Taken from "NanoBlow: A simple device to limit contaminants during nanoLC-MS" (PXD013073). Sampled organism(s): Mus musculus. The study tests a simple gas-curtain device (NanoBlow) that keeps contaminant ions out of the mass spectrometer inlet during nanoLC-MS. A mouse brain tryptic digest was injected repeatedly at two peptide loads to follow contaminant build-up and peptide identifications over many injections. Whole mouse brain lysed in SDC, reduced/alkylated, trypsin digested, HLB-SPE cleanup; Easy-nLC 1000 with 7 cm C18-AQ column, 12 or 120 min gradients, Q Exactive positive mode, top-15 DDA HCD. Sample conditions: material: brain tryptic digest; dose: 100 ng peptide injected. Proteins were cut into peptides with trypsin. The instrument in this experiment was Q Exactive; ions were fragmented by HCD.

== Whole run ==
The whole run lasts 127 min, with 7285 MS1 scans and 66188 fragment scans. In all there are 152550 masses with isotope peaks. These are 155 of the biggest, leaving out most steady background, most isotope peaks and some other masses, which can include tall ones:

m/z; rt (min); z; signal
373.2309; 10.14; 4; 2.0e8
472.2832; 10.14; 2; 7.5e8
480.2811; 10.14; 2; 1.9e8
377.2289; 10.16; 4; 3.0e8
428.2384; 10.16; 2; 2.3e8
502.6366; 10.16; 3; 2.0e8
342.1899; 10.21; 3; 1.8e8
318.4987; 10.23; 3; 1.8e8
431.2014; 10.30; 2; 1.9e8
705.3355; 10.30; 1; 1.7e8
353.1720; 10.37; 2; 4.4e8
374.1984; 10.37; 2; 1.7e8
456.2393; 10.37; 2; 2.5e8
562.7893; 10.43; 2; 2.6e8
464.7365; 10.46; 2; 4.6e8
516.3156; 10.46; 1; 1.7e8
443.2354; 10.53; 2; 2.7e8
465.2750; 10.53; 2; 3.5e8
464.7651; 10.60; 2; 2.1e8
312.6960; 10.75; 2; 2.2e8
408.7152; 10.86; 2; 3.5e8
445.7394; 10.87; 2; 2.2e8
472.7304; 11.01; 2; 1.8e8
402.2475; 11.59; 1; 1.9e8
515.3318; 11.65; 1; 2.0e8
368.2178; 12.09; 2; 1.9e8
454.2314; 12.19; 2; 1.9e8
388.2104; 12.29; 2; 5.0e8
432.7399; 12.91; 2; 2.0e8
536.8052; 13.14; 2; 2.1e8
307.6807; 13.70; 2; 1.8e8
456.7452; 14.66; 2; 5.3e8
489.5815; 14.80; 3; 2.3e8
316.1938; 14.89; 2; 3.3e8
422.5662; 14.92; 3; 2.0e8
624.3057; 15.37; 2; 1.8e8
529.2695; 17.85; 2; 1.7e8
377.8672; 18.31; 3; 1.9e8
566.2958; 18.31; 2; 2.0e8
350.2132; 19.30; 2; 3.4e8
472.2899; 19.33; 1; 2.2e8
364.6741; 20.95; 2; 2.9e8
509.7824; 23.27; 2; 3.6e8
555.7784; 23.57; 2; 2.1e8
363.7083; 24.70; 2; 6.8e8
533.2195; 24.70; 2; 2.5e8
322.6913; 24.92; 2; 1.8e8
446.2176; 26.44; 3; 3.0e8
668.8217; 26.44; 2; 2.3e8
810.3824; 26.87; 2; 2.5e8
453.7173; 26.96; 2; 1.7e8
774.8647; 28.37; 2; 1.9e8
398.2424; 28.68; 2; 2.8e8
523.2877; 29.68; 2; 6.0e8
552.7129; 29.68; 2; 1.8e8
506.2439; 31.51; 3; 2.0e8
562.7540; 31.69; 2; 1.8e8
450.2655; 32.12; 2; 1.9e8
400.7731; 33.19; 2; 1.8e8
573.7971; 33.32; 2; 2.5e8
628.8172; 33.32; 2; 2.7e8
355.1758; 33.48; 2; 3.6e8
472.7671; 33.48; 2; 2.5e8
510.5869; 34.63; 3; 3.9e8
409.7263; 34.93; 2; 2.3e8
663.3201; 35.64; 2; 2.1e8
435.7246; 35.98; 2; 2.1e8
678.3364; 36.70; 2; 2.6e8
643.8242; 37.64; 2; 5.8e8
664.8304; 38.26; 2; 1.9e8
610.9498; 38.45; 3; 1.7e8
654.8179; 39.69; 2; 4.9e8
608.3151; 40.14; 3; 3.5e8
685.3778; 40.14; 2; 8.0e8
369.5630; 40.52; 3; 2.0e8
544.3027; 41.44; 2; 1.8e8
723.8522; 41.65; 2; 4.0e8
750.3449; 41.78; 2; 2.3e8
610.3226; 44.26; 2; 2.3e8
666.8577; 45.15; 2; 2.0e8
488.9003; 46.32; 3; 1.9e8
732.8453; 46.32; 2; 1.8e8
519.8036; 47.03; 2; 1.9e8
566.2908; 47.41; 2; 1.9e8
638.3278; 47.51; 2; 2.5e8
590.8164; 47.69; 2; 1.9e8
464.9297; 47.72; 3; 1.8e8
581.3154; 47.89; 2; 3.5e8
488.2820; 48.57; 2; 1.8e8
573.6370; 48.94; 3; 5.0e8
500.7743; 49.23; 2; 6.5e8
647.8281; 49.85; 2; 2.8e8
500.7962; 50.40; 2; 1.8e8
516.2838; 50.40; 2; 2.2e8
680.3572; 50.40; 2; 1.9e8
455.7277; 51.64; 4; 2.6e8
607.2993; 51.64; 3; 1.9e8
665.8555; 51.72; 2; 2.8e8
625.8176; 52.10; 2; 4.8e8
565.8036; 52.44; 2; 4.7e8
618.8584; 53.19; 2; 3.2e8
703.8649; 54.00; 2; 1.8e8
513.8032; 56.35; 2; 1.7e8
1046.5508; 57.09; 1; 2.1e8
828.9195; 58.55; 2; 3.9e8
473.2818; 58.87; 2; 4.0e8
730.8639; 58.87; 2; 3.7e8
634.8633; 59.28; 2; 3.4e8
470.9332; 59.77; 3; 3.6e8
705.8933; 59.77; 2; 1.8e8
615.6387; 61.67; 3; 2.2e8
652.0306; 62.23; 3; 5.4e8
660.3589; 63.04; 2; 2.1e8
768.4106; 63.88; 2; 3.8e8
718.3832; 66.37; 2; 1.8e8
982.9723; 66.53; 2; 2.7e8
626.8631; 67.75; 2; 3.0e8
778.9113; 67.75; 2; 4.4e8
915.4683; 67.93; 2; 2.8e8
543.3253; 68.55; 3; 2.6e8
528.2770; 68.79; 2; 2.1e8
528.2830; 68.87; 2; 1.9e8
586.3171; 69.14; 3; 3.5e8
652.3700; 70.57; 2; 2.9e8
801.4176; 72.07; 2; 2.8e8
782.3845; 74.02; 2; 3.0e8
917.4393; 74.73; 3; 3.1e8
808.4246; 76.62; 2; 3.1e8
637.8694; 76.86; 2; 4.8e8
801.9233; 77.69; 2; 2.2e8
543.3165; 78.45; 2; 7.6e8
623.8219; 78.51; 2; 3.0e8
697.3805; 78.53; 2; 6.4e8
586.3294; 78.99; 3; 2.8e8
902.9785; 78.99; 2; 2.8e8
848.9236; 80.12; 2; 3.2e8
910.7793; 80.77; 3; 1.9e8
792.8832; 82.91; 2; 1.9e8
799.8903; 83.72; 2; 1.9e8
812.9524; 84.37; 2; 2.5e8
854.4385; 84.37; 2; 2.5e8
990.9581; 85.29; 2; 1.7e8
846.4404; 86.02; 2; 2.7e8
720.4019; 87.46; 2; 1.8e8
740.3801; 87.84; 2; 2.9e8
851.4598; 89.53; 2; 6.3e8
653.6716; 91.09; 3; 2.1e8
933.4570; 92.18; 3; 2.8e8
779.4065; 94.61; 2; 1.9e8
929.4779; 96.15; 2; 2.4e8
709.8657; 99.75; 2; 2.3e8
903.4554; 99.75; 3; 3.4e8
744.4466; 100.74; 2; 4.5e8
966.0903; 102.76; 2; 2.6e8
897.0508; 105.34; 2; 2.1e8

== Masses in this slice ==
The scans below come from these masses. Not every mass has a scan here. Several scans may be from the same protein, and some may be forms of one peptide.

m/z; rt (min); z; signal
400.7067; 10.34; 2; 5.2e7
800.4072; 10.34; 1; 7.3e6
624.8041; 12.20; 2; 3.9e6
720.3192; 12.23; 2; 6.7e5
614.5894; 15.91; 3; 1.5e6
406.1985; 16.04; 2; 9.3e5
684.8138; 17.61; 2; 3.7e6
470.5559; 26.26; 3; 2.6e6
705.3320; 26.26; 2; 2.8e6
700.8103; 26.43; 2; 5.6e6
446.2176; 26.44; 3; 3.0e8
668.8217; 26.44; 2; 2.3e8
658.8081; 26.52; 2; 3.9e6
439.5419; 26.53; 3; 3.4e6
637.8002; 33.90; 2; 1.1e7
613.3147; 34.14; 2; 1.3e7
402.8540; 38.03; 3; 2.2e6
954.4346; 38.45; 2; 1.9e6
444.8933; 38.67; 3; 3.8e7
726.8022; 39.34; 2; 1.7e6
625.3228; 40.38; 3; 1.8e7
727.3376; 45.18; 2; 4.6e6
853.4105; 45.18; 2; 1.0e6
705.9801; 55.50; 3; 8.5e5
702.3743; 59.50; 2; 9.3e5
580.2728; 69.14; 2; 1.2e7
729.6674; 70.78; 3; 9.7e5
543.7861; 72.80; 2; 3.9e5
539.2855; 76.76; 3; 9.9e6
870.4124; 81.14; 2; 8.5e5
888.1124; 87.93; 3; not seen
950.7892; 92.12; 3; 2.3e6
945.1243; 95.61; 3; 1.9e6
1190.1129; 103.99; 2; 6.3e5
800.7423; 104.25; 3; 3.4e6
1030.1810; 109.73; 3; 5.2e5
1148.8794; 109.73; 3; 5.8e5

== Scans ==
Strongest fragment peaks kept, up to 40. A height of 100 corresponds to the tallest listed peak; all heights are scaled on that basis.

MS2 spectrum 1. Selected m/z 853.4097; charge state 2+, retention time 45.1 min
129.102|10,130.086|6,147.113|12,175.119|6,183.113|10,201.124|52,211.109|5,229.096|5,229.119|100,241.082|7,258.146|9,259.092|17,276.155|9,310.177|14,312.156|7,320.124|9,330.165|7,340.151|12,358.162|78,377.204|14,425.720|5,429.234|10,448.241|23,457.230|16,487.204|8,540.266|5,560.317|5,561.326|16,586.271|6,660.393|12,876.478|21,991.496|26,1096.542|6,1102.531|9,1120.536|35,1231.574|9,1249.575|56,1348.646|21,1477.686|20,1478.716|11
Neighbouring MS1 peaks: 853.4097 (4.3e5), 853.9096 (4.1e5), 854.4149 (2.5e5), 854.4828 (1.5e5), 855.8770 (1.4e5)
Interpretation: VEEVEEDSEVLATEK, probability 99%
From: A-kinase anchor protein 12 (Akap12, Q9WTQ5)
Annotation:
y1-H2O: 129.102
y1-NH3: 130.086
y1: 147.113
a2: 201.124
b2-H2O: 211.109
b2: 229.119
int. EE-H2O: 241.082
y2-H2O: 258.146
int. EE: 259.092
y2: 276.155
a3: 330.165
b3-H2O: 340.151
b3: 358.162
y3: 377.204
a4: 429.234
y4: 448.241
b4: 457.230
int. EEVE: 487.204
y5: 561.326
b5: 586.271
y6: 660.393
y9: 991.496
y10-H2O: 1102.531
y10: 1120.536
y11-H2O: 1231.574
y11: 1249.575
y12: 1348.646
y13: 1477.686

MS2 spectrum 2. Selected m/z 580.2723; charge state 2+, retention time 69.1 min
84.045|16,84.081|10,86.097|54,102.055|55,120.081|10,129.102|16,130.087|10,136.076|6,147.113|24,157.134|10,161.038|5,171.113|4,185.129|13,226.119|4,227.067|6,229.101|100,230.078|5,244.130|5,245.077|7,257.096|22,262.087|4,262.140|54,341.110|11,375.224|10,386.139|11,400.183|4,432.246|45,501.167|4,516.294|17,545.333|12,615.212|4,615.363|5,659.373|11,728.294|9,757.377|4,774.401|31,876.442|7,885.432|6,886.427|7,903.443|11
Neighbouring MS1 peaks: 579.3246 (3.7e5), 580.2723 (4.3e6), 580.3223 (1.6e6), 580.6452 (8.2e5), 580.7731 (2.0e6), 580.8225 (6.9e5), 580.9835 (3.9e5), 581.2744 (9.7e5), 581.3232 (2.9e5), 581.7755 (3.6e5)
Interpretation: C(+39.99)LEDNLGIDK, probability 75%
From: Excitatory amino acid transporter 2 (Slc1a2, P43006), if the peptide is right
Annotation:
imm(E-H2O): 84.045
imm(K-NH3): 84.081
imm(L/I): 86.097
imm(E): 102.055
y1-H2O: 129.102
y1-NH3: 130.087
y1: 147.113
int. LG: 171.113
int. ED-H2O: 227.067
a2: 229.101
int. DN: 230.078
y2-H2O: 244.130
int. ED: 245.077
b2: 257.096
y2: 262.140
y3: 375.224
b3: 386.139
int. DNLG: 400.183
y4: 432.246
b4: 501.167
y5: 545.333
b5: 615.212
y6: 659.373
b6: 728.294
y7-NH3: 757.377
y7: 774.401
y8-H2O: 885.432
y8: 903.443

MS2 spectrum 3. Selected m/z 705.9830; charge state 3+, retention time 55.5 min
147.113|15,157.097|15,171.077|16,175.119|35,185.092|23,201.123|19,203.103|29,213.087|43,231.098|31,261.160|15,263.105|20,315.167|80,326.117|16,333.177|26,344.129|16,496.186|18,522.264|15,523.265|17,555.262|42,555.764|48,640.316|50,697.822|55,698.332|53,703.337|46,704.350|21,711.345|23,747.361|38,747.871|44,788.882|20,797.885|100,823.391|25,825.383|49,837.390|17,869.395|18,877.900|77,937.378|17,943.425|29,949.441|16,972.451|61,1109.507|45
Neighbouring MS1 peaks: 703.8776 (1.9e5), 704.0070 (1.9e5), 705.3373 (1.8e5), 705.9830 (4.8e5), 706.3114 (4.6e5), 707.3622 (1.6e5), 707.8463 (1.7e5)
Interpretation: ETMC(+57.02)TVDGLHFNSTYNAR, probability 99%
From: E3 ubiquitin-protein ligase TRIM9 (Trim9, Q8C7M3)
Annotation:
y1: 175.119
int. TV: 201.123
a2: 203.103
b2-H2O: 213.087
b2: 231.098
b3-H2O: 344.129
y4: 523.265
y9²⁺: 555.262
y9²⁺+i: 555.764
y11²⁺: 640.316
y12²⁺: 697.822
y6: 711.345
y13²⁺: 747.361
y14-H2O²⁺: 788.882
y14²⁺: 797.885
y7: 825.383
y15-NH3²⁺: 869.395
y15²⁺: 877.900
y16²⁺: 943.425
y8: 972.451
y9: 1109.507

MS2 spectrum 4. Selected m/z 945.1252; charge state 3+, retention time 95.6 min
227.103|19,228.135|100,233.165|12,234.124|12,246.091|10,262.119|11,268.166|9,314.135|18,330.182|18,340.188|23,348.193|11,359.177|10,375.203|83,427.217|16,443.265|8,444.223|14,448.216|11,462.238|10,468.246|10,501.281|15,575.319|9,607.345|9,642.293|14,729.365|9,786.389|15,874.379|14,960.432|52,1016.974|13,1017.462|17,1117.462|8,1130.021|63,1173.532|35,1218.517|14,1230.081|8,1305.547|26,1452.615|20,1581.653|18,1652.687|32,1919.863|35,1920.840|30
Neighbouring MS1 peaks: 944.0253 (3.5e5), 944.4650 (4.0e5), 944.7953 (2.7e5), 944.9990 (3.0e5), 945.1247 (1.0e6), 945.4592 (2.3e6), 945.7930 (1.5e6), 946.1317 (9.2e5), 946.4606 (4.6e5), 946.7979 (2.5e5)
Interpretation: LNFLSPELPAVAEFSTNETMGHSADR, probability 99%
From: Trifunctional enzyme subunit beta, mitochondrial (Hadhb, Q99JY0)
Annotation:
int. PE: 227.103
b2: 228.135
int. NF-CO: 234.124
int. NF: 262.119
int. PAV: 268.166
int. SPE: 314.135
int. FLS-H2O: 330.182
int. PEL: 340.188
int. FLS: 348.193
b3: 375.203
int. LSPE: 427.217
y4: 448.216
int. NFLS: 462.238
int. PAVAE: 468.246
b5: 575.319
int. PELPAV: 607.345
y6: 642.293
y8: 874.379
y18²⁺: 960.432
y19²⁺: 1016.974
y10: 1117.462
y21²⁺: 1130.021
y22²⁺: 1173.532
y11: 1218.517
y23²⁺: 1230.081
y12: 1305.547
y13: 1452.615
y14: 1581.653
y15: 1652.687
y18: 1919.863

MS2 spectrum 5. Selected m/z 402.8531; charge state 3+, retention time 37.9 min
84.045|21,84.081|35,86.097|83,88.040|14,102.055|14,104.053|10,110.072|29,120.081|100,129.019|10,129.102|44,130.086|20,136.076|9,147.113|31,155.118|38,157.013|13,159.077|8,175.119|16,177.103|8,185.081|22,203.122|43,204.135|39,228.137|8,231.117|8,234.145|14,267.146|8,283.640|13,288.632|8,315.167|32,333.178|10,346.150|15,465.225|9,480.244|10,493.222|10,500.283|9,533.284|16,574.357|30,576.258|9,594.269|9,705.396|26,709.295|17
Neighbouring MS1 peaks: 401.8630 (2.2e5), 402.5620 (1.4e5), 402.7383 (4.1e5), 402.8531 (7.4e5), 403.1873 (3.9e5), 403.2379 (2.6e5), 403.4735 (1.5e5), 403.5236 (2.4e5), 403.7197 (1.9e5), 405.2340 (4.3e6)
Interpretation: EPHFTDFEGK, probability 90%
Annotation:
imm(E-H2O): 84.045
imm(K-NH3): 84.081
imm(D): 88.040
a1: 102.055
imm(H): 110.072
imm(F): 120.081
y1-H2O: 129.102
y1-NH3: 130.086
y1: 147.113
y2: 204.135
y3-H2O: 315.167
y3: 333.178
b3-H2O: 346.150
y4: 480.244
b4-H2O: 493.222
b5-H2O: 594.269
b6-H2O: 709.295

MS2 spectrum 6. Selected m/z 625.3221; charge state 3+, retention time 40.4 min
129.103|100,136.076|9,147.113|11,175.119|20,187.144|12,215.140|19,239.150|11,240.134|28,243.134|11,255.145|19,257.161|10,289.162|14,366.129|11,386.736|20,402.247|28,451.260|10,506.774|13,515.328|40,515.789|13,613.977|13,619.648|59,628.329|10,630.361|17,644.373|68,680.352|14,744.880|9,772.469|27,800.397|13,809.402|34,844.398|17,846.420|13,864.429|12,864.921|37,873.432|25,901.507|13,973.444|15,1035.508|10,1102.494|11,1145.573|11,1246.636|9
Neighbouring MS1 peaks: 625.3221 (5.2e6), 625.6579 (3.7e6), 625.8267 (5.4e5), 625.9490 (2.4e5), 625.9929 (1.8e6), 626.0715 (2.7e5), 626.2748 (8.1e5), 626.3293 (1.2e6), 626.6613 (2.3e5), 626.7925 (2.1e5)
Interpretation: KQEELTDEEKEIINR, probability 99%
From: Rabphilin-3A (Rph3a, P47708)
Annotation:
y1: 175.119
int. LT-CO: 187.144
int. LT: 215.140
b2-H2O: 239.150
b2-NH3: 240.134
int. EL: 243.134
b2: 257.161
y2: 289.162
y6²⁺: 386.736
y3: 402.247
y7²⁺: 451.260
y8-H2O²⁺: 506.774
y4: 515.328
y8²⁺: 515.789
parent-NH3³⁺: 619.648
b5: 628.329
y5: 644.373
y11²⁺: 680.352
y12²⁺: 744.880
y6: 772.469
y13-H2O²⁺: 800.397
y13²⁺: 809.402
b7: 844.398
y14-H2O²⁺: 864.429
y14-NH3²⁺: 864.921
y14²⁺: 873.432
y7: 901.507
b8: 973.444
b9: 1102.494
y9: 1145.573
y10: 1246.636

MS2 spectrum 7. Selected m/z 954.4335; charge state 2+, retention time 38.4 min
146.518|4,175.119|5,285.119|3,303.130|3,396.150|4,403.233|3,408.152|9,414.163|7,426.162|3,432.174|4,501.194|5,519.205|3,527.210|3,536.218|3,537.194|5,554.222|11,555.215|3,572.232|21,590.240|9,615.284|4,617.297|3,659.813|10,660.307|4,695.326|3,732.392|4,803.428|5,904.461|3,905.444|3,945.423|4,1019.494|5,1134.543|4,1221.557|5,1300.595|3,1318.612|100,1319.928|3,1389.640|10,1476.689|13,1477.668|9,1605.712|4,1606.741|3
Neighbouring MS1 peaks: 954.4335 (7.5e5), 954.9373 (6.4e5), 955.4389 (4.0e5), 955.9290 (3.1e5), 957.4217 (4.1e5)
Interpretation: GSGTESAPSDTDASLEVER, probability 99%
From: Tectonin beta-propeller repeat-containing protein 1 (Tecpr1, Q80VP0)
Annotation:
y1: 175.119
b4-H2O: 285.119
b4: 303.130
y3: 403.233
b5-H2O: 414.163
b5: 432.174
b6-H2O: 501.194
b6: 519.205
b7-H2O: 572.232
b7: 590.240
y12²⁺: 659.813
y13²⁺: 695.326
y6: 732.392
y7: 803.428
parent-H2O²⁺: 945.423
y9: 1019.494
y10: 1134.543
y11: 1221.557
y12-H2O: 1300.595
y12: 1318.612
y13: 1389.640
y14: 1476.689
y15: 1605.712

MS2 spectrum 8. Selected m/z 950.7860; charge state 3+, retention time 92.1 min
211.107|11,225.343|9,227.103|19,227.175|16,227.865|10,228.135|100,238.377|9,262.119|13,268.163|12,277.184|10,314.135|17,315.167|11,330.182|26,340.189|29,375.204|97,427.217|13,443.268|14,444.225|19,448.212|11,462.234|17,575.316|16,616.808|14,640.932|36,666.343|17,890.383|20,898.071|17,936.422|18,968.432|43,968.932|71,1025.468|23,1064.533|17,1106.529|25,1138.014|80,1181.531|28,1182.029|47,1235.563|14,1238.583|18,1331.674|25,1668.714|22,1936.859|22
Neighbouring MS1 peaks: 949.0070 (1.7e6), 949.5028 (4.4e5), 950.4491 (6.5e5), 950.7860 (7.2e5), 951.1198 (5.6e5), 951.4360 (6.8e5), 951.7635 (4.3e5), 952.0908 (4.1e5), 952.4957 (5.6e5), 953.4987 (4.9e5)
Interpretation: LNFLSPELPAVAEFSTN(+0.98)ETM(+15.99)GHSADR, probability 35%; else LNFLSPELPAVAEFSTNETM(+15.99)GHSADR selected as M+1, probability 15%
From: Trifunctional enzyme subunit beta, mitochondrial (Hadhb, Q99JY0), if the peptide is right
Annotation (top candidate):
b2-NH3: 211.107
int. PE: 227.103
b2: 228.135
int. NF: 262.119
int. SPE: 314.135
int. PEL: 340.189
b3: 375.204
int. LSPE: 427.217
y4: 448.212
int. NFLS: 462.234
b5: 575.316
y8: 890.383
y18²⁺: 968.932
y19²⁺: 1025.468
y22²⁺: 1182.029
y23²⁺: 1238.583
y18: 1936.859

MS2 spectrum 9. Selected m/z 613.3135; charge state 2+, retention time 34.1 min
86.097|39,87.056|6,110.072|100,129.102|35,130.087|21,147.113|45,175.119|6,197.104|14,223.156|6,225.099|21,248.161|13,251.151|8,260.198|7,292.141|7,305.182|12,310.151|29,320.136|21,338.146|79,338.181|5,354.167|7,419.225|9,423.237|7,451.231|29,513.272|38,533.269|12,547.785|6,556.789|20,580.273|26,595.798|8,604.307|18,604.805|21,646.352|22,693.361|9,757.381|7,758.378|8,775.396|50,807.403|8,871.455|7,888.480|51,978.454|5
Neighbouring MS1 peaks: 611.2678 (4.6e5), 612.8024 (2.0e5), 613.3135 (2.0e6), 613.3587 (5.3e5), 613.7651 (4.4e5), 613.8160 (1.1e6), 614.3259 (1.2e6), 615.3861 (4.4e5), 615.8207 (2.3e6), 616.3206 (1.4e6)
Interpretation: (+42.01)-ASHLELNNGTK, probability 99%
From: Aldo-keto reductase family 1 member B1 (Akr1b1, P45376)
Annotation:
imm(L/I): 86.097
imm(N): 87.056
imm(H): 110.072
y1-H2O: 129.102
y1-NH3: 130.087
y1: 147.113
int. SH-CO: 197.104
int. HL-CO: 223.156
int. SH: 225.099
y2: 248.161
int. HL: 251.151
y3: 305.182
a3: 310.151
b3-H2O: 320.136
b3: 338.146
int. SHL: 338.181
y4: 419.225
a4: 423.237
b4: 451.231
y9²⁺: 513.272
y5: 533.269
y10-H2O²⁺: 547.785
y10²⁺: 556.789
b5: 580.273
parent-H2O²⁺: 604.307
parent-NH3²⁺: 604.805
y6: 646.352
b6: 693.361
y7-H2O: 757.381
y7: 775.396
b7: 807.403
y8-NH3: 871.455
y8: 888.480

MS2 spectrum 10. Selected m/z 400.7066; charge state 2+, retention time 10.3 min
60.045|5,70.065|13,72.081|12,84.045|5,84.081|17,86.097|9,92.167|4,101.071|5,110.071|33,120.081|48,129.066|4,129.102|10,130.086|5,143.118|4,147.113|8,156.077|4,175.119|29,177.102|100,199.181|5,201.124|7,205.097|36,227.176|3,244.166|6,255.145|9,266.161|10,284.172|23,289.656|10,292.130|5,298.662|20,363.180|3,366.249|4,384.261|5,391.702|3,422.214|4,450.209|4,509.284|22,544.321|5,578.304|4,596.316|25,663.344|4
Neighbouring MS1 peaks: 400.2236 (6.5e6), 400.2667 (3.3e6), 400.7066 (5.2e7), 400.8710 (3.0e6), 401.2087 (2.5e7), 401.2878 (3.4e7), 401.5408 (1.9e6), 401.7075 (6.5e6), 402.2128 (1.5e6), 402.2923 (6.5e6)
Interpretation: GFSPQHK, probability 90%
From: Protein phosphatase 3 catalytic subunit alpha (Ppp3ca, P63328)
Annotation:
imm(S): 60.045
imm(P): 70.065
imm(Q-NH3): 84.045
imm(K-NH3): 84.081
imm(Q): 101.071
imm(H): 110.071
imm(F): 120.081
y1-H2O: 129.102
y1-NH3: 130.086
y1: 147.113
a2: 177.102
b2: 205.097
y4²⁺: 255.145
y2-H2O: 266.161
y2: 284.172
y5-H2O²⁺: 289.656
b3: 292.130
y5²⁺: 298.662
int. PQH: 363.180
parent-H2O²⁺: 391.702
int. SPQH: 450.209
y4: 509.284
y5-H2O: 578.304
y5: 596.316

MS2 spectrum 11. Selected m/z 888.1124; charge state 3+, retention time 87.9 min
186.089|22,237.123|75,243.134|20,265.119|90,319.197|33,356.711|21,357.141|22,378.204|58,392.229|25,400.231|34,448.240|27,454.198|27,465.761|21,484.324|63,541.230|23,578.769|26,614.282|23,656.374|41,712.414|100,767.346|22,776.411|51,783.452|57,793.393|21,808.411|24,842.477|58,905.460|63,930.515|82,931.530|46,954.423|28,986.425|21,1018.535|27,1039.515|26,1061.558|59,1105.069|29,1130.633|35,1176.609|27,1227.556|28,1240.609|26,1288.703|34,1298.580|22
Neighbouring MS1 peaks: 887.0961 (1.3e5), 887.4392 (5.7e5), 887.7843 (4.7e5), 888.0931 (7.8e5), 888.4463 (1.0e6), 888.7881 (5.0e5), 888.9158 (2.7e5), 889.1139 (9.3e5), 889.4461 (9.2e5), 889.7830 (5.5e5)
Interpretation: PSGPDSPYANLGAFSASLFAPSKPQR, probability 90%
From: SH3 and multiple ankyrin repeat domains protein 3 (Shank3, Q4ACU6)
Annotation:
y6²⁺: 356.711
int. SGPD: 357.141
y7²⁺: 392.229
y3: 400.231
b5: 454.198
y8²⁺: 465.761
b6: 541.230
y6: 712.414
y7: 783.452
y8: 930.515
b10: 986.425
y20²⁺: 1061.558
y21²⁺: 1105.069
y10: 1130.633
b13: 1227.556
y12: 1288.703

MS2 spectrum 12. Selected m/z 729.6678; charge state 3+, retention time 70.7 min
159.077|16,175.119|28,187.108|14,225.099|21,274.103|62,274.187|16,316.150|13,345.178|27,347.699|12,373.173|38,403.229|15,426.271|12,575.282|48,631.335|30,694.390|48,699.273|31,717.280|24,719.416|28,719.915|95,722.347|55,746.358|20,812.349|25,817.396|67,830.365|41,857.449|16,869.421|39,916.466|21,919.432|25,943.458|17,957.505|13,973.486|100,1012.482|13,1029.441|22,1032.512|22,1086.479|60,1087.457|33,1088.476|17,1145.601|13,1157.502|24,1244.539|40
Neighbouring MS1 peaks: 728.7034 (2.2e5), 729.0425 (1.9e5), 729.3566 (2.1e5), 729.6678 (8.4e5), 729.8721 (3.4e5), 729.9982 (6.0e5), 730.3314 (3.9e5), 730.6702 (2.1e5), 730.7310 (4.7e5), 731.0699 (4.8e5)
Interpretation: SHSGSSSSLLSAGC(+57.02)FFGDEVR, probability 99%
From: Tectonin beta-propeller repeat-containing protein 1 (Tecpr1, Q80VP0)
Annotation:
int. SA: 159.077
y1: 175.119
b2: 225.099
y2: 274.187
y3: 403.229
y5: 575.282
b8-H2O: 699.273
b8: 717.280
y6: 722.347
b9-H2O: 812.349
b9: 830.365
y7: 869.421
b10: 943.458
b11-H2O: 1012.482
y8: 1029.441
y9: 1086.479
y10: 1157.502
y11: 1244.539

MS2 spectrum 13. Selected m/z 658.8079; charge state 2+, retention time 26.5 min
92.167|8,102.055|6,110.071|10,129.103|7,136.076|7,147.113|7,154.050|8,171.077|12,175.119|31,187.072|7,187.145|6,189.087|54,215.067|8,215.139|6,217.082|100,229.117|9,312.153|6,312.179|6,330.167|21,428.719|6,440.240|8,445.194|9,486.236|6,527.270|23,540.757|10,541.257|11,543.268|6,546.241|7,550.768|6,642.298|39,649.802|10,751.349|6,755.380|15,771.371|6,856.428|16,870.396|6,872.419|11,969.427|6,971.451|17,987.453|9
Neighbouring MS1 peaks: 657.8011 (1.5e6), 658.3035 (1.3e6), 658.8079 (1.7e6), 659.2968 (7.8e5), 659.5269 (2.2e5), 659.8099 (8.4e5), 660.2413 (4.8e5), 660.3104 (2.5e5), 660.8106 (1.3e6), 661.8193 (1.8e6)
Interpretation: not identified

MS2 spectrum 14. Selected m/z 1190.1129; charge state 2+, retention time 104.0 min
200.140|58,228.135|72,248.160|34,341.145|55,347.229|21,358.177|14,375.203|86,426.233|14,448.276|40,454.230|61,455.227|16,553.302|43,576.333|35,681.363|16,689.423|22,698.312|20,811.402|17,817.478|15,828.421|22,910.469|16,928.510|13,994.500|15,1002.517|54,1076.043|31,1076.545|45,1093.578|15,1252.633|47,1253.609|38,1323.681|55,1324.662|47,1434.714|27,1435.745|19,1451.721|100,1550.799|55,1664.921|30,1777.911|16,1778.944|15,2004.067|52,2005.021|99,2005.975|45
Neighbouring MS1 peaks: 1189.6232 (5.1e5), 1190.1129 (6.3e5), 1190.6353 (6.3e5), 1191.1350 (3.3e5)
Interpretation: NLFPENLVQAC(+57.02)FQQIQTVTK selected as M+1, probability 90%
From: Excitatory amino acid transporter 2 (Slc1a2, P43006)
Annotation:
a2: 200.140
b2: 228.135
y2: 248.160
int. PEN: 341.145
y3: 347.229
b3-NH3: 358.177
b3: 375.203
y4: 448.276
int. PENL: 454.230
b4-NH3: 455.227
int. PENLV: 553.302
y5: 576.333
y6: 689.423
b6-NH3: 698.312
b7-NH3: 811.402
y7: 817.478
b7: 828.421
b8-NH3: 910.469
y8-NH3: 928.510
y17²⁺: 1002.517
y18²⁺: 1076.043
y18²⁺+i: 1076.545
y10: 1252.633
y11: 1323.681
y12-NH3: 1434.714
y12: 1451.721
y13: 1550.799
y15: 1777.911

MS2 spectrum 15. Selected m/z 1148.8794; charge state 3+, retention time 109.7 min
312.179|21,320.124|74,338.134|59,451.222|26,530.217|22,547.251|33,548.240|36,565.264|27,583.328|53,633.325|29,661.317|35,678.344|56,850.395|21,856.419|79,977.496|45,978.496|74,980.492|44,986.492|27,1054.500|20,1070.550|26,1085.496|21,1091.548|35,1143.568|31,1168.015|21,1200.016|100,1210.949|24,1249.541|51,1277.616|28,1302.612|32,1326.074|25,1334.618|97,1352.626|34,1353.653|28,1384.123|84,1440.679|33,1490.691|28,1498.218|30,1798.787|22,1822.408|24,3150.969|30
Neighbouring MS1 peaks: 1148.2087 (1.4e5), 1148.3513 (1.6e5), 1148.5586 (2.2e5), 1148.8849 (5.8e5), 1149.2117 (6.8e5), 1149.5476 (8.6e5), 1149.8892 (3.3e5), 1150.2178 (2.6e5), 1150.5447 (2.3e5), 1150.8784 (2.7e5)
Interpretation: SSYLNIVGLVGSIDNDFC(+57.02)GTDM(+15.99)TIGTDSALHR, probability 90%
From: ATP-dependent 6-phosphofructokinase, muscle type (Pfkm, P47857)
Annotation:
y2: 312.179
b3-H2O: 320.124
b3: 338.134
b4: 451.222
b5-H2O: 547.251
b5-NH3: 548.240
b5: 565.264
y5: 583.328
b6-NH3: 661.317
b6: 678.344
y8: 856.419
y10: 1070.550
y22-CH4SO²⁺: 1168.015
y22²⁺: 1200.016
y23²⁺: 1249.541
y25-NH3²⁺: 1326.074
y25²⁺: 1334.618
y26²⁺: 1384.123
y27²⁺: 1440.679
y14: 1490.691

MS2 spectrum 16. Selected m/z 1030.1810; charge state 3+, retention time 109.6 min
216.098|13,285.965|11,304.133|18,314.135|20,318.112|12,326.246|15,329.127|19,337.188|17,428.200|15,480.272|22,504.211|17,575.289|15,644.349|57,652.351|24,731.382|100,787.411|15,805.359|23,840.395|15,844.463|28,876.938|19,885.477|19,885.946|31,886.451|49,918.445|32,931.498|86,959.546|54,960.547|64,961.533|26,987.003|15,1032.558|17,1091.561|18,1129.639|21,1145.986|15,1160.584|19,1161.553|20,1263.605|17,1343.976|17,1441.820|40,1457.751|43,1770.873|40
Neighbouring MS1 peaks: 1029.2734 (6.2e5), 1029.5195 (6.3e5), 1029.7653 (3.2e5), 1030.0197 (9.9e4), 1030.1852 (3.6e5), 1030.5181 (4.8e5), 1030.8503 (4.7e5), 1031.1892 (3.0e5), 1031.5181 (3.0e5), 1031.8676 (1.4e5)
Interpretation: M(+15.99)GVEAVMALLEGTPDTPAC(+57.02)VVSLSGNQAVR, probability 90%
From: ATP-dependent 6-phosphofructokinase, muscle type (Pfkm, P47857)
Annotation:
b3: 304.133
int. TPD: 314.135
int. PAC(+57.02): 329.127
int. PAC(+57.02)V: 428.200
b5: 504.211
y6: 644.349
y7: 731.382
b8: 805.359
y8: 844.463
y17-H2O²⁺: 876.938
y17²⁺: 885.946
y17²⁺+i: 886.451
b9: 918.445
y9: 931.498
y11: 1129.639
y14: 1457.751
y17: 1770.873

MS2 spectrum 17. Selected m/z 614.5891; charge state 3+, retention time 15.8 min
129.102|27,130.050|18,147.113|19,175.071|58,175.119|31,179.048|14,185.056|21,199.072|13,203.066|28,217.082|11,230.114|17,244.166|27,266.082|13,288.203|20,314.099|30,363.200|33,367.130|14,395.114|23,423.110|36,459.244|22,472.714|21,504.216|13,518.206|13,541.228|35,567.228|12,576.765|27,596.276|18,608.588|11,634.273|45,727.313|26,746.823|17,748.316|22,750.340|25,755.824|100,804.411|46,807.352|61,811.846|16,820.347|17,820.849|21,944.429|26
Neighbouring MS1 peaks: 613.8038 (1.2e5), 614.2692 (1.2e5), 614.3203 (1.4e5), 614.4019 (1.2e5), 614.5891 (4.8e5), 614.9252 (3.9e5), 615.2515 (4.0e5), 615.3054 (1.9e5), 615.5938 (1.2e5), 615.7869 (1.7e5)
Interpretation: DSEGWDHAHGGGTGDTSR, probability 99%
From: Rabphilin-3A (Rph3a, P47708)
Annotation:
a2: 175.071
y1: 175.119
b2-H2O: 185.056
int. SE-H2O: 199.072
b2: 203.066
int. SE: 217.082
b3-H2O: 314.099
y3: 363.200
y10²⁺: 472.714
y15³⁺: 504.216
b9²⁺: 518.206
y12²⁺: 576.765
parent-H2O³⁺: 608.588
y13²⁺: 634.273
y14²⁺: 727.313
y15-H2O²⁺: 746.823
y8: 750.340
y15²⁺: 755.824
y9: 807.352
y16-NH3²⁺: 811.846
y16²⁺: 820.347
y16²⁺+i: 820.849
y10: 944.429

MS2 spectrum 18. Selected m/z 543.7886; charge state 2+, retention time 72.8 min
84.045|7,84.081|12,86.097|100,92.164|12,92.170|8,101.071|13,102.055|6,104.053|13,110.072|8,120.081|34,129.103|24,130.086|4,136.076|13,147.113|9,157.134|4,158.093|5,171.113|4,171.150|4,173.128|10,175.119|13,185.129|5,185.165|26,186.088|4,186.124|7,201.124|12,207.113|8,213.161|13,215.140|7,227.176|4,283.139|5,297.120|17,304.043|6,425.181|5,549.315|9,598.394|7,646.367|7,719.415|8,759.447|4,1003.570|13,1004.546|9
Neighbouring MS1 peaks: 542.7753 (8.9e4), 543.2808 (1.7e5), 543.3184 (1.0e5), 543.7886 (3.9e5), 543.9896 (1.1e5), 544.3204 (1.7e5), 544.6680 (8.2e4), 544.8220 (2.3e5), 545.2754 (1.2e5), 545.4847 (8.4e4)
Interpretation: (-17.03)-QANAGLFNLR, probability 99%
From: Thimet oligopeptidase (Thop1, Q8C1A5)
Annotation:
a1: 84.045
imm(L/I): 86.097
imm(Q): 101.071
imm(F): 120.081
y1-NH3: 158.093
int. GL: 171.113
y1: 175.119
int. AN: 186.088
b3: 297.120
b5: 425.181
y4: 549.315
y6: 719.415

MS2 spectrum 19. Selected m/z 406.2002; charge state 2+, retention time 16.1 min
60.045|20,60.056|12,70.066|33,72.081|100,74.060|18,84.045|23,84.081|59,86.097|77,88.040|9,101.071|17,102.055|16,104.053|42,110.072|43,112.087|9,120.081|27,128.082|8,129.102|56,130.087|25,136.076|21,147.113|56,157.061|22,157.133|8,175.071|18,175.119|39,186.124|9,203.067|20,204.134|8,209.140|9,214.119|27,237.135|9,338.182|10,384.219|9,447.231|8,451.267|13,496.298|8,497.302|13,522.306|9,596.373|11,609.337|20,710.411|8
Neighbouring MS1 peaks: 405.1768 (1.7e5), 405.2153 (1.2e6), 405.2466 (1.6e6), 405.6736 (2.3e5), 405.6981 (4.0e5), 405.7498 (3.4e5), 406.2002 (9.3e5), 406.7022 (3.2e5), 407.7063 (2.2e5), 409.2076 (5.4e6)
Interpretation: SDSAIYR, probability 99%
From: Junctional adhesion molecule C (Jam3, Q9D8B7)
Annotation:
a1: 60.045
imm(L/I): 86.097
imm(D): 88.040
imm(R-NH3): 112.087
imm(Y): 136.076
a2: 175.071
y1: 175.119
b2: 203.067
y2: 338.182
y3: 451.267
y4: 522.306
y5: 609.337

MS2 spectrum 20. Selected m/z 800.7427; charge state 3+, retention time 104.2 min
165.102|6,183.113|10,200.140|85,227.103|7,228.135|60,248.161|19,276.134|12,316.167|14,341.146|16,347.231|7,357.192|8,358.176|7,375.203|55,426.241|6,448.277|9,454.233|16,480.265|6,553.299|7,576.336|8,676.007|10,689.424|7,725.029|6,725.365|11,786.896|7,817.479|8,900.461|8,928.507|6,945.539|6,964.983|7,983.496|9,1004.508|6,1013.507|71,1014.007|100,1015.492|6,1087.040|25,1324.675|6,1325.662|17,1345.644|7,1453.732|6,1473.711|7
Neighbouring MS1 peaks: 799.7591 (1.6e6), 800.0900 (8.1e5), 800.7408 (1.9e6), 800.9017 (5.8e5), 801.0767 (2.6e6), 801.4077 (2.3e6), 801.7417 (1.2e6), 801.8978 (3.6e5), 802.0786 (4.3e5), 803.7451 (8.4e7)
Interpretation: no confident match

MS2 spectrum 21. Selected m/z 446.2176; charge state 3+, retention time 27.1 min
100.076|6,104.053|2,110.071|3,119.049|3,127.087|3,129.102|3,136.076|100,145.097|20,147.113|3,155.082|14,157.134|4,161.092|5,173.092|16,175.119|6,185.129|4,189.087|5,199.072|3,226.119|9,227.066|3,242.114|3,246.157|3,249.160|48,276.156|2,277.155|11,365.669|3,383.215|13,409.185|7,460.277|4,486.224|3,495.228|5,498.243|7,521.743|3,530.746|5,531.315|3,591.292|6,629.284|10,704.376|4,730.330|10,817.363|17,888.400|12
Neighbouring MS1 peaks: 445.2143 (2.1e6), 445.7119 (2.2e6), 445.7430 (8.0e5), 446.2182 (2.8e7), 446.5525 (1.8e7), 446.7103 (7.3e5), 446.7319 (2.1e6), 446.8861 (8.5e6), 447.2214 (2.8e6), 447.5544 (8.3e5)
Interpretation: YLATASTMDHAR, probability 99%
From: Isoform 4 of Myelin basic protein (Mbp, P04370-4) (or a close relative)
Annotation:
imm(M): 104.053
imm(H): 110.071
imm(Y): 136.076
int. AT-CO: 145.097
int. AT-H2O: 155.082
int. LA-CO: 157.134
int. ST-CO: 161.092
int. AT: 173.092
y1: 175.119
int. LA: 185.129
int. ST: 189.087
y2: 246.157
a2: 249.160
b2: 277.155
y6²⁺: 365.669
y3: 383.215
y7²⁺: 409.185
y9-H2O²⁺: 486.224
y9²⁺: 495.228
y4: 498.243
y10-H2O²⁺: 521.743
y10²⁺: 530.746
y5: 629.284
y6: 730.330
y7: 817.363
y8: 888.400

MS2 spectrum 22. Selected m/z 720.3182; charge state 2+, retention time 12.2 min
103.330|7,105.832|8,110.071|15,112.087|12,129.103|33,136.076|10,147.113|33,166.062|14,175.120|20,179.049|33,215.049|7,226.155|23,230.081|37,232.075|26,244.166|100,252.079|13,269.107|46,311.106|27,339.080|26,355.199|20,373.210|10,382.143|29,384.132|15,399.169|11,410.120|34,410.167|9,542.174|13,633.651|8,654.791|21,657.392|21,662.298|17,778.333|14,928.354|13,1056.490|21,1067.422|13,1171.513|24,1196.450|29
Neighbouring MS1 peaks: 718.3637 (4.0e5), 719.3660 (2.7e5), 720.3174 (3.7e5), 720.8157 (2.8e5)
Interpretation: MHDSH(+57.02)LSSDEPK, probability 70%
From: Excitatory amino acid transporter 2 (Slc1a2, P43006), if the peptide is right
Annotation:
imm(H): 110.071
y1-H2O: 129.103
y1: 147.113
y2-H2O: 226.155
y2: 244.166
b2: 269.107
y3-H2O: 355.199
y3: 373.210
b3: 384.132
y11²⁺: 654.791
y6: 662.298
b6: 778.333
y9: 1056.490
b9: 1067.422
y10: 1171.513
b10: 1196.450

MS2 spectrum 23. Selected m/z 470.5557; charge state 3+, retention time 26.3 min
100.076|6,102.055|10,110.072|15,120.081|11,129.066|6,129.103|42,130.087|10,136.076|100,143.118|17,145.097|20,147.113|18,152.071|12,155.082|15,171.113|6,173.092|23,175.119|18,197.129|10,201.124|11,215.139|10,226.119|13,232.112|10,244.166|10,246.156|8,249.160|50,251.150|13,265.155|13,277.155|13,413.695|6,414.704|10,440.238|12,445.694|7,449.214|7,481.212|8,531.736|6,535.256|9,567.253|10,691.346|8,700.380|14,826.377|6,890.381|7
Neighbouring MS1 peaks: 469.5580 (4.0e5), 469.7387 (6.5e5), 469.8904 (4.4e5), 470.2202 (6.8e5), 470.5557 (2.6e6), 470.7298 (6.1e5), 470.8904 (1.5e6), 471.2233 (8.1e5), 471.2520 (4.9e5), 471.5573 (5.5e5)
Against scan 21, this peptide measures about 73.01 Da heavier. Shared peaks include that scan's b2, y1 and y2. Shifted by that mass, divided by the ion's charge: scan 21's y7 to 890.381, y7²⁺ to 445.694, y9²⁺ to 531.736, y10²⁺ to 567.253.
Interpretation: YLATASTM(+15.99)DH(+57.02)AR, probability 90%
From: Isoform 4 of Myelin basic protein (Mbp, P04370-4) (or a close relative)
Annotation:
imm(H): 110.072
imm(Y): 136.076
int. AT-CO: 145.097
int. AT-H2O: 155.082
int. AT: 173.092
y1: 175.119
y2: 246.156
a2: 249.160
b2: 277.155
y7-CH4SO²⁺: 413.695
y3: 440.238
y7²⁺: 445.694
y8-CH4SO²⁺: 449.214
y8²⁺: 481.212
y9²⁺: 531.736
y10-CH4SO²⁺: 535.256
y10²⁺: 567.253
y7-CH4SO: 826.377
y7: 890.381

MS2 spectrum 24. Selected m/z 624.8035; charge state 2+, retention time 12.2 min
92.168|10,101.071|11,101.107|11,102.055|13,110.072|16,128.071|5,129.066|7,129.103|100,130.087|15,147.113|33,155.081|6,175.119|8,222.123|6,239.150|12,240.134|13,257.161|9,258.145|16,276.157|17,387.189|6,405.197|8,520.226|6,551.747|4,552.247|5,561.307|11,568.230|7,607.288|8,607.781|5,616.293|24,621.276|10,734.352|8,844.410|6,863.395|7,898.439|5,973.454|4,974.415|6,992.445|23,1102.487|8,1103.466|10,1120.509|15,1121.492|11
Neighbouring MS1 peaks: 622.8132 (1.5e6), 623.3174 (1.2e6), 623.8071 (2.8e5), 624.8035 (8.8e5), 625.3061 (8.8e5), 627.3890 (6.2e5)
Relative to scan 6, the neutral mass is about 625.35 Da lighter. Recurring here: scan 6's b2, b7, b8 and b9. Shifted by that mass: scan 6's y6 to 147.113 (y1 here), y7 to 276.157 (y2 here), y9 to 520.226 (y4 here), y10 to 621.276 (y5 here).
Interpretation: KQEELTDEEK, probability 99%
From: Rabphilin-3A (Rph3a, P47708)
Annotation:
imm(Q): 101.071
a1: 101.107
imm(E): 102.055
y1-H2O: 129.103
y1-NH3: 130.087
y1: 147.113
b2-H2O: 239.150
b2-NH3: 240.134
b2: 257.161
y2-H2O: 258.145
y2: 276.157
y3-H2O: 387.189
y3: 405.197
y4: 520.226
b9²⁺: 551.747
y9-NH3²⁺: 552.247
parent-NH3²⁺: 616.293
y5: 621.276
y6: 734.352
b7: 844.410
y7: 863.395
b8: 973.454
y8-H2O: 974.415
y8: 992.445
b9: 1102.487
y9-NH3: 1103.466
y9: 1120.509

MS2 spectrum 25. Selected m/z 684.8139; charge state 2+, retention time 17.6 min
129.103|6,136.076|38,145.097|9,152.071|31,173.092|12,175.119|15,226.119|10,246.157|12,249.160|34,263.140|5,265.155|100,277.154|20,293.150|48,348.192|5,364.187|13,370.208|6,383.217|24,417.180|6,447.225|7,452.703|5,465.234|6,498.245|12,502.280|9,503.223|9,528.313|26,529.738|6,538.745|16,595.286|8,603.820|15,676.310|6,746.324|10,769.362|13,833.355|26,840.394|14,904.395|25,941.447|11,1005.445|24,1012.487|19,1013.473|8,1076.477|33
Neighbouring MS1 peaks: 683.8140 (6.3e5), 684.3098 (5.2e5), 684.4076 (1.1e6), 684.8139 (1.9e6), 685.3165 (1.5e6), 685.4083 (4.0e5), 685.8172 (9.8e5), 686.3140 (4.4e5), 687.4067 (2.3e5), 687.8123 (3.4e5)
Compared with scan 21, this peptide measures about 31.98 Da heavier. Recurring here: scan 21's b2, y1, y2, y3 and y4.
Interpretation: YLATASTM(+31.99)DHAR, probability 80%
From: Isoform 4 of Myelin basic protein (Mbp, P04370-4) (or a close relative), if the peptide is right
Annotation:
imm(Y): 136.076
y1: 175.119
y2: 246.157
a2: 249.160
b2: 277.154
b3: 348.192
y3: 383.217
y4: 498.245
parent-NH3²⁺: 676.310

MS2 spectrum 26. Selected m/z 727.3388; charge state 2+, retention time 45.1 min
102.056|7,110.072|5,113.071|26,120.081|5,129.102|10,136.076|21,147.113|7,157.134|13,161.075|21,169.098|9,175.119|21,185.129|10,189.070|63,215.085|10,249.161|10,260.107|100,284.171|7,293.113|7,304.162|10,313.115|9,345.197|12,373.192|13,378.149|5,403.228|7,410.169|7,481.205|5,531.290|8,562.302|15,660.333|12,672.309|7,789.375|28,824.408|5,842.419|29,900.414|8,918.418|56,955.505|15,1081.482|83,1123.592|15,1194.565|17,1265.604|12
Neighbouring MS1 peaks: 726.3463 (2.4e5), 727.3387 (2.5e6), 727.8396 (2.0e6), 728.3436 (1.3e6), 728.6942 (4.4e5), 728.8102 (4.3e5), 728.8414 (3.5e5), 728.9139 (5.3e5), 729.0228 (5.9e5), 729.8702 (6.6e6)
Interpretation: GMALYEEEQVER, probability 99%
From: Rabphilin-3A (Rph3a, P47708)
Annotation:
imm(E): 102.056
imm(Y): 136.076
int. AL-CO: 157.134
a2: 161.075
y1: 175.119
int. AL: 185.129
b2: 189.070
b3: 260.107
int. YE: 293.113
y2: 304.162
a4: 345.197
b4: 373.192
y3: 403.228
y4: 531.290
y5: 660.333
y6: 789.375
y7-H2O: 900.414
y7: 918.418
y8: 1081.482
y9: 1194.565
y10: 1265.604

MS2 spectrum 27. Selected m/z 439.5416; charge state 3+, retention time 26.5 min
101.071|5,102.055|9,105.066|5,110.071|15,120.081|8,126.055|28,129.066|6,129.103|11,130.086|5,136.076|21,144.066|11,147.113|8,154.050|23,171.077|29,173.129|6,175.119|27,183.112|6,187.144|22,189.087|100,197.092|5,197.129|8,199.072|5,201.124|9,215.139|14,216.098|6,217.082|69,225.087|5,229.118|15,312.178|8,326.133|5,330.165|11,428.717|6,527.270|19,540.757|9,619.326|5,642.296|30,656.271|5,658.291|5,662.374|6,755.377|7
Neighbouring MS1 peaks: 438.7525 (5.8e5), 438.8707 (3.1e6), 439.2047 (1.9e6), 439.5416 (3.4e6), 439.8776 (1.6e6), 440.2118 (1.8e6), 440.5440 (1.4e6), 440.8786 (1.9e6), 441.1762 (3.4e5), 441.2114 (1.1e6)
Interpretation: no reliable match

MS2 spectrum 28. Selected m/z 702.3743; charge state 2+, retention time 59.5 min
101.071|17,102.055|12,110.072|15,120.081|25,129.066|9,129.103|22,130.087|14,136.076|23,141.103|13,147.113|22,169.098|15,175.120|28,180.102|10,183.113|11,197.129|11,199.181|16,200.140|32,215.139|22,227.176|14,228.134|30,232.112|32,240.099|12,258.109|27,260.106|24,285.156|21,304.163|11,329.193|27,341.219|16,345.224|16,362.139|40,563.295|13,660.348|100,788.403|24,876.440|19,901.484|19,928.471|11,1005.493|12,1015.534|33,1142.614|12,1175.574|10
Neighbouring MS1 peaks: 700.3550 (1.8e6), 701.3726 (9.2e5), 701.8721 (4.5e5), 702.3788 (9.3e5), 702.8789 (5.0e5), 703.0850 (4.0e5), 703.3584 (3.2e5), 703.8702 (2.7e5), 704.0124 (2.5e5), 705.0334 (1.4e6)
Interpretation: SSTLNLQPSFPGR, probability 99%
From: E3 ubiquitin-protein ligase TRIM9 (Trim9, Q8C7M3)
Annotation:
imm(Q): 101.071
imm(F): 120.081
y1: 175.120
b3-H2O: 258.109
y3: 329.193
int. LNL: 341.219
y5: 563.295
y6: 660.348
y7: 788.403
y8: 901.484
b9: 928.471
y9: 1015.534

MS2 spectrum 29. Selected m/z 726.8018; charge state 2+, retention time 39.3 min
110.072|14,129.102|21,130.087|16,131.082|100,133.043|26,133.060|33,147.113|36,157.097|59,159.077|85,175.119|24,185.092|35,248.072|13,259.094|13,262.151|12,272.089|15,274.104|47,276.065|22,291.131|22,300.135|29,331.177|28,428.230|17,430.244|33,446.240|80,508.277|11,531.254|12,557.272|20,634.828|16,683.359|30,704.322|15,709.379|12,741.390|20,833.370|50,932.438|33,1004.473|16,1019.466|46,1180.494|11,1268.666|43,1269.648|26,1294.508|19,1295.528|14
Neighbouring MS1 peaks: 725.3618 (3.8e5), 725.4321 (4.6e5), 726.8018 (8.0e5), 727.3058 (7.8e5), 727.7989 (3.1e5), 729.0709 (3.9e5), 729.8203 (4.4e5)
Interpretation: SADC(+57.02)SVEEEPW(+15.99)K, probability 70%
From: Excitatory amino acid transporter 2 (Slc1a2, P43006), if the peptide is right
Annotation:
y1-H2O: 129.102
y1-NH3: 130.087
a2: 131.082
imm(C(cam)): 133.043
y1: 147.113
b2: 159.077
int. C(+57.02)S: 248.072
int. EE: 259.094
b3: 274.104
int. DC(+57.02): 276.065
int. PW(+15.99): 300.135
y2-H2O: 331.177
y3-H2O: 428.230
y3: 446.240
y4-H2O: 557.272
y5: 704.322
y6: 833.370
y7: 932.438
y8: 1019.466

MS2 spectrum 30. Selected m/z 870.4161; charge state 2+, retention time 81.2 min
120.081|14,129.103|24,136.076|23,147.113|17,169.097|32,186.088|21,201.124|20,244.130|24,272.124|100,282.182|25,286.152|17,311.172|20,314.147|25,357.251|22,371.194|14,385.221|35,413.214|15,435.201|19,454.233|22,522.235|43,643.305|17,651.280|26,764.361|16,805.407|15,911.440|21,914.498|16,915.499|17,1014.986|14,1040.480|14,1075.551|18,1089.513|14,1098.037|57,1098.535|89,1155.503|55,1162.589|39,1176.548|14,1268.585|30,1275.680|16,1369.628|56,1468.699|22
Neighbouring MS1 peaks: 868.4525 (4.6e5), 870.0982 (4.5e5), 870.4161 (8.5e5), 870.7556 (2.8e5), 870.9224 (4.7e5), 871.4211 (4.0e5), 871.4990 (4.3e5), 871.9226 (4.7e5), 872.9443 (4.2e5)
Interpretation: DGVVTIDEFIESC(+57.02)QK, probability 99%
From: Kv channel-interacting protein 4 (Kcnip4, Q6PHZ8)
Annotation:
imm(F): 120.081
y1-H2O: 129.103
y1: 147.113
int. VT: 201.124
a3: 244.130
b3: 272.124
b4: 371.194
y3: 435.201
b5-H2O: 454.233
y4: 522.235
y5: 651.280
y6: 764.361
y7: 911.440
y8: 1040.480
y9: 1155.503
y10: 1268.585
y11: 1369.628
y12: 1468.699

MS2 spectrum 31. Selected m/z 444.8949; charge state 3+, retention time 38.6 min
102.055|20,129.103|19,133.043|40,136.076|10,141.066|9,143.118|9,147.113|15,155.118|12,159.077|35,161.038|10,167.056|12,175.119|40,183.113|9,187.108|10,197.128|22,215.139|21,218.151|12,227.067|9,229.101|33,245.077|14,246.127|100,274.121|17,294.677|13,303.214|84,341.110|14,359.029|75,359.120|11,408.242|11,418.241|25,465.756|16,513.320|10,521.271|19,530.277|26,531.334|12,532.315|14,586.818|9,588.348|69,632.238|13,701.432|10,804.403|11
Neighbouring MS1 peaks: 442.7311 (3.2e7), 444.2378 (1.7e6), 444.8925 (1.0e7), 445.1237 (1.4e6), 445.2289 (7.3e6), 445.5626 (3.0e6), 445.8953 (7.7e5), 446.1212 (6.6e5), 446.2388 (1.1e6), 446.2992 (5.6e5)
Interpretation: C(+57.02)LEDNLGIDKR, probability 99%
From: Excitatory amino acid transporter 2 (Slc1a2, P43006)
Annotation:
imm(E): 102.055
a1: 133.043
y1: 175.119
int. ED-H2O: 227.067
int. ED: 245.077
a2: 246.127
b2: 274.121
y5²⁺: 294.677
y2: 303.214
int. EDN-H2O: 341.110
int. EDN: 359.120
y7²⁺: 408.242
y3: 418.241
y8²⁺: 465.756
y4-H2O: 513.320
y9-H2O²⁺: 521.271
y9²⁺: 530.277
y10²⁺: 586.818
y5: 588.348
b5: 632.238
y6: 701.432

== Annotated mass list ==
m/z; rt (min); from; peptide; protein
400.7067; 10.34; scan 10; GFSPQHK; Ppp3ca
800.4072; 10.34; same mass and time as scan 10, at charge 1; GFSPQHK; Ppp3ca
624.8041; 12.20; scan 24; KQEELTDEEK; Rph3a
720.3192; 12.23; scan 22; MHDSH(+57.02)LSSDEPK (uncertain); Slc1a2, if the peptide is right
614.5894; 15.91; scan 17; DSEGWDHAHGGGTGDTSR; Rph3a
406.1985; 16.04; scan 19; SDSAIYR; Jam3
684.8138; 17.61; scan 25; YLATASTM(+31.99)DHAR (uncertain); Mbp (or a close relative), if the peptide is right
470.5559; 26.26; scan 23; YLATASTM(+15.99)DH(+57.02)AR; Mbp (or a close relative)
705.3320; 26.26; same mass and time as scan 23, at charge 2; YLATASTM(+15.99)DH(+57.02)AR; Mbp (or a close relative)
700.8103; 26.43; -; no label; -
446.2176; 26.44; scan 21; YLATASTMDHAR; Mbp (or a close relative)
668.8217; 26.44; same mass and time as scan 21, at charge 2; YLATASTMDHAR; Mbp (or a close relative)
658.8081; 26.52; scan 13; no label; -
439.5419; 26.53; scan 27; no label; -
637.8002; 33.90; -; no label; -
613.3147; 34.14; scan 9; (+42.01)-ASHLELNNGTK; Akr1b1
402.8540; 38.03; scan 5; EPHFTDFEGK; -
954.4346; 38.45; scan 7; GSGTESAPSDTDASLEVER; Tecpr1
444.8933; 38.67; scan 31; C(+57.02)LEDNLGIDKR; Slc1a2
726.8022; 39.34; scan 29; SADC(+57.02)SVEEEPW(+15.99)K (uncertain); Slc1a2, if the peptide is right
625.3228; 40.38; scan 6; KQEELTDEEKEIINR; Rph3a
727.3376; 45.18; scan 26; GMALYEEEQVER; Rph3a
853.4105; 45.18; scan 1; VEEVEEDSEVLATEK; Akap12
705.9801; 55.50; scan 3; ETMC(+57.02)TVDGLHFNSTYNAR; Trim9
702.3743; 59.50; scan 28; SSTLNLQPSFPGR; Trim9
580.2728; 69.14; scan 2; C(+39.99)LEDNLGIDK (uncertain); Slc1a2, if the peptide is right
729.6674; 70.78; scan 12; SHSGSSSSLLSAGC(+57.02)FFGDEVR; Tecpr1
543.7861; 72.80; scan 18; (-17.03)-QANAGLFNLR; Thop1
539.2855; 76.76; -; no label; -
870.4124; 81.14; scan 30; DGVVTIDEFIESC(+57.02)QK; Kcnip4
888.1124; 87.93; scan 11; PSGPDSPYANLGAFSASLFAPSKPQR; Shank3
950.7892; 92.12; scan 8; LNFLSPELPAVAEFSTN(+0.98)ETM(+15.99)GHSADR (only a guess); Hadhb, if the peptide is right
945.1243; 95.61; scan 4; LNFLSPELPAVAEFSTNETMGHSADR; Hadhb
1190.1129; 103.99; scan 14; NLFPENLVQAC(+57.02)FQQIQTVTK selected as M+1; Slc1a2
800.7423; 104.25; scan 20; no label; -
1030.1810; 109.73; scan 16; M(+15.99)GVEAVMALLEGTPDTPAC(+57.02)VVSLSGNQAVR; Pfkm
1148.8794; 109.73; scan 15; SSYLNIVGLVGSIDNDFC(+57.02)GTDM(+15.99)TIGTDSALHR; Pfkm

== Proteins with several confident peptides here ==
- Scans 3 and 28: 2 peptides of E3 ubiquitin-protein ligase TRIM9 (Trim9, Q8C7M3). These scans cover residues 495-512 and 572-584 of its 817 residues.
- Scans 6, 17, 24 and 26: 4 peptides of Rabphilin-3A (Rph3a, P47708). These scans cover residues 42-56, 244-261 and 520-531 of its 681 residues.
- Scans 7 and 12: 2 peptides of Tectonin beta-propeller repeat-containing protein 1 (Tecpr1, Q80VP0). These scans cover residues 384-423 of its 1166 residues.
- Scans 14 and 31: 2 peptides of Excitatory amino acid transporter 2 (Slc1a2, P43006). These scans cover residues 174-193 and 373-383 of its 572 residues. Scans 2, 22 and 29 may belong here too.
- Scans 15 and 16: 2 peptides of ATP-dependent 6-phosphofructokinase, muscle type (Pfkm, P47857). These scans cover residues 153-184 and 316-345 of its 780 residues.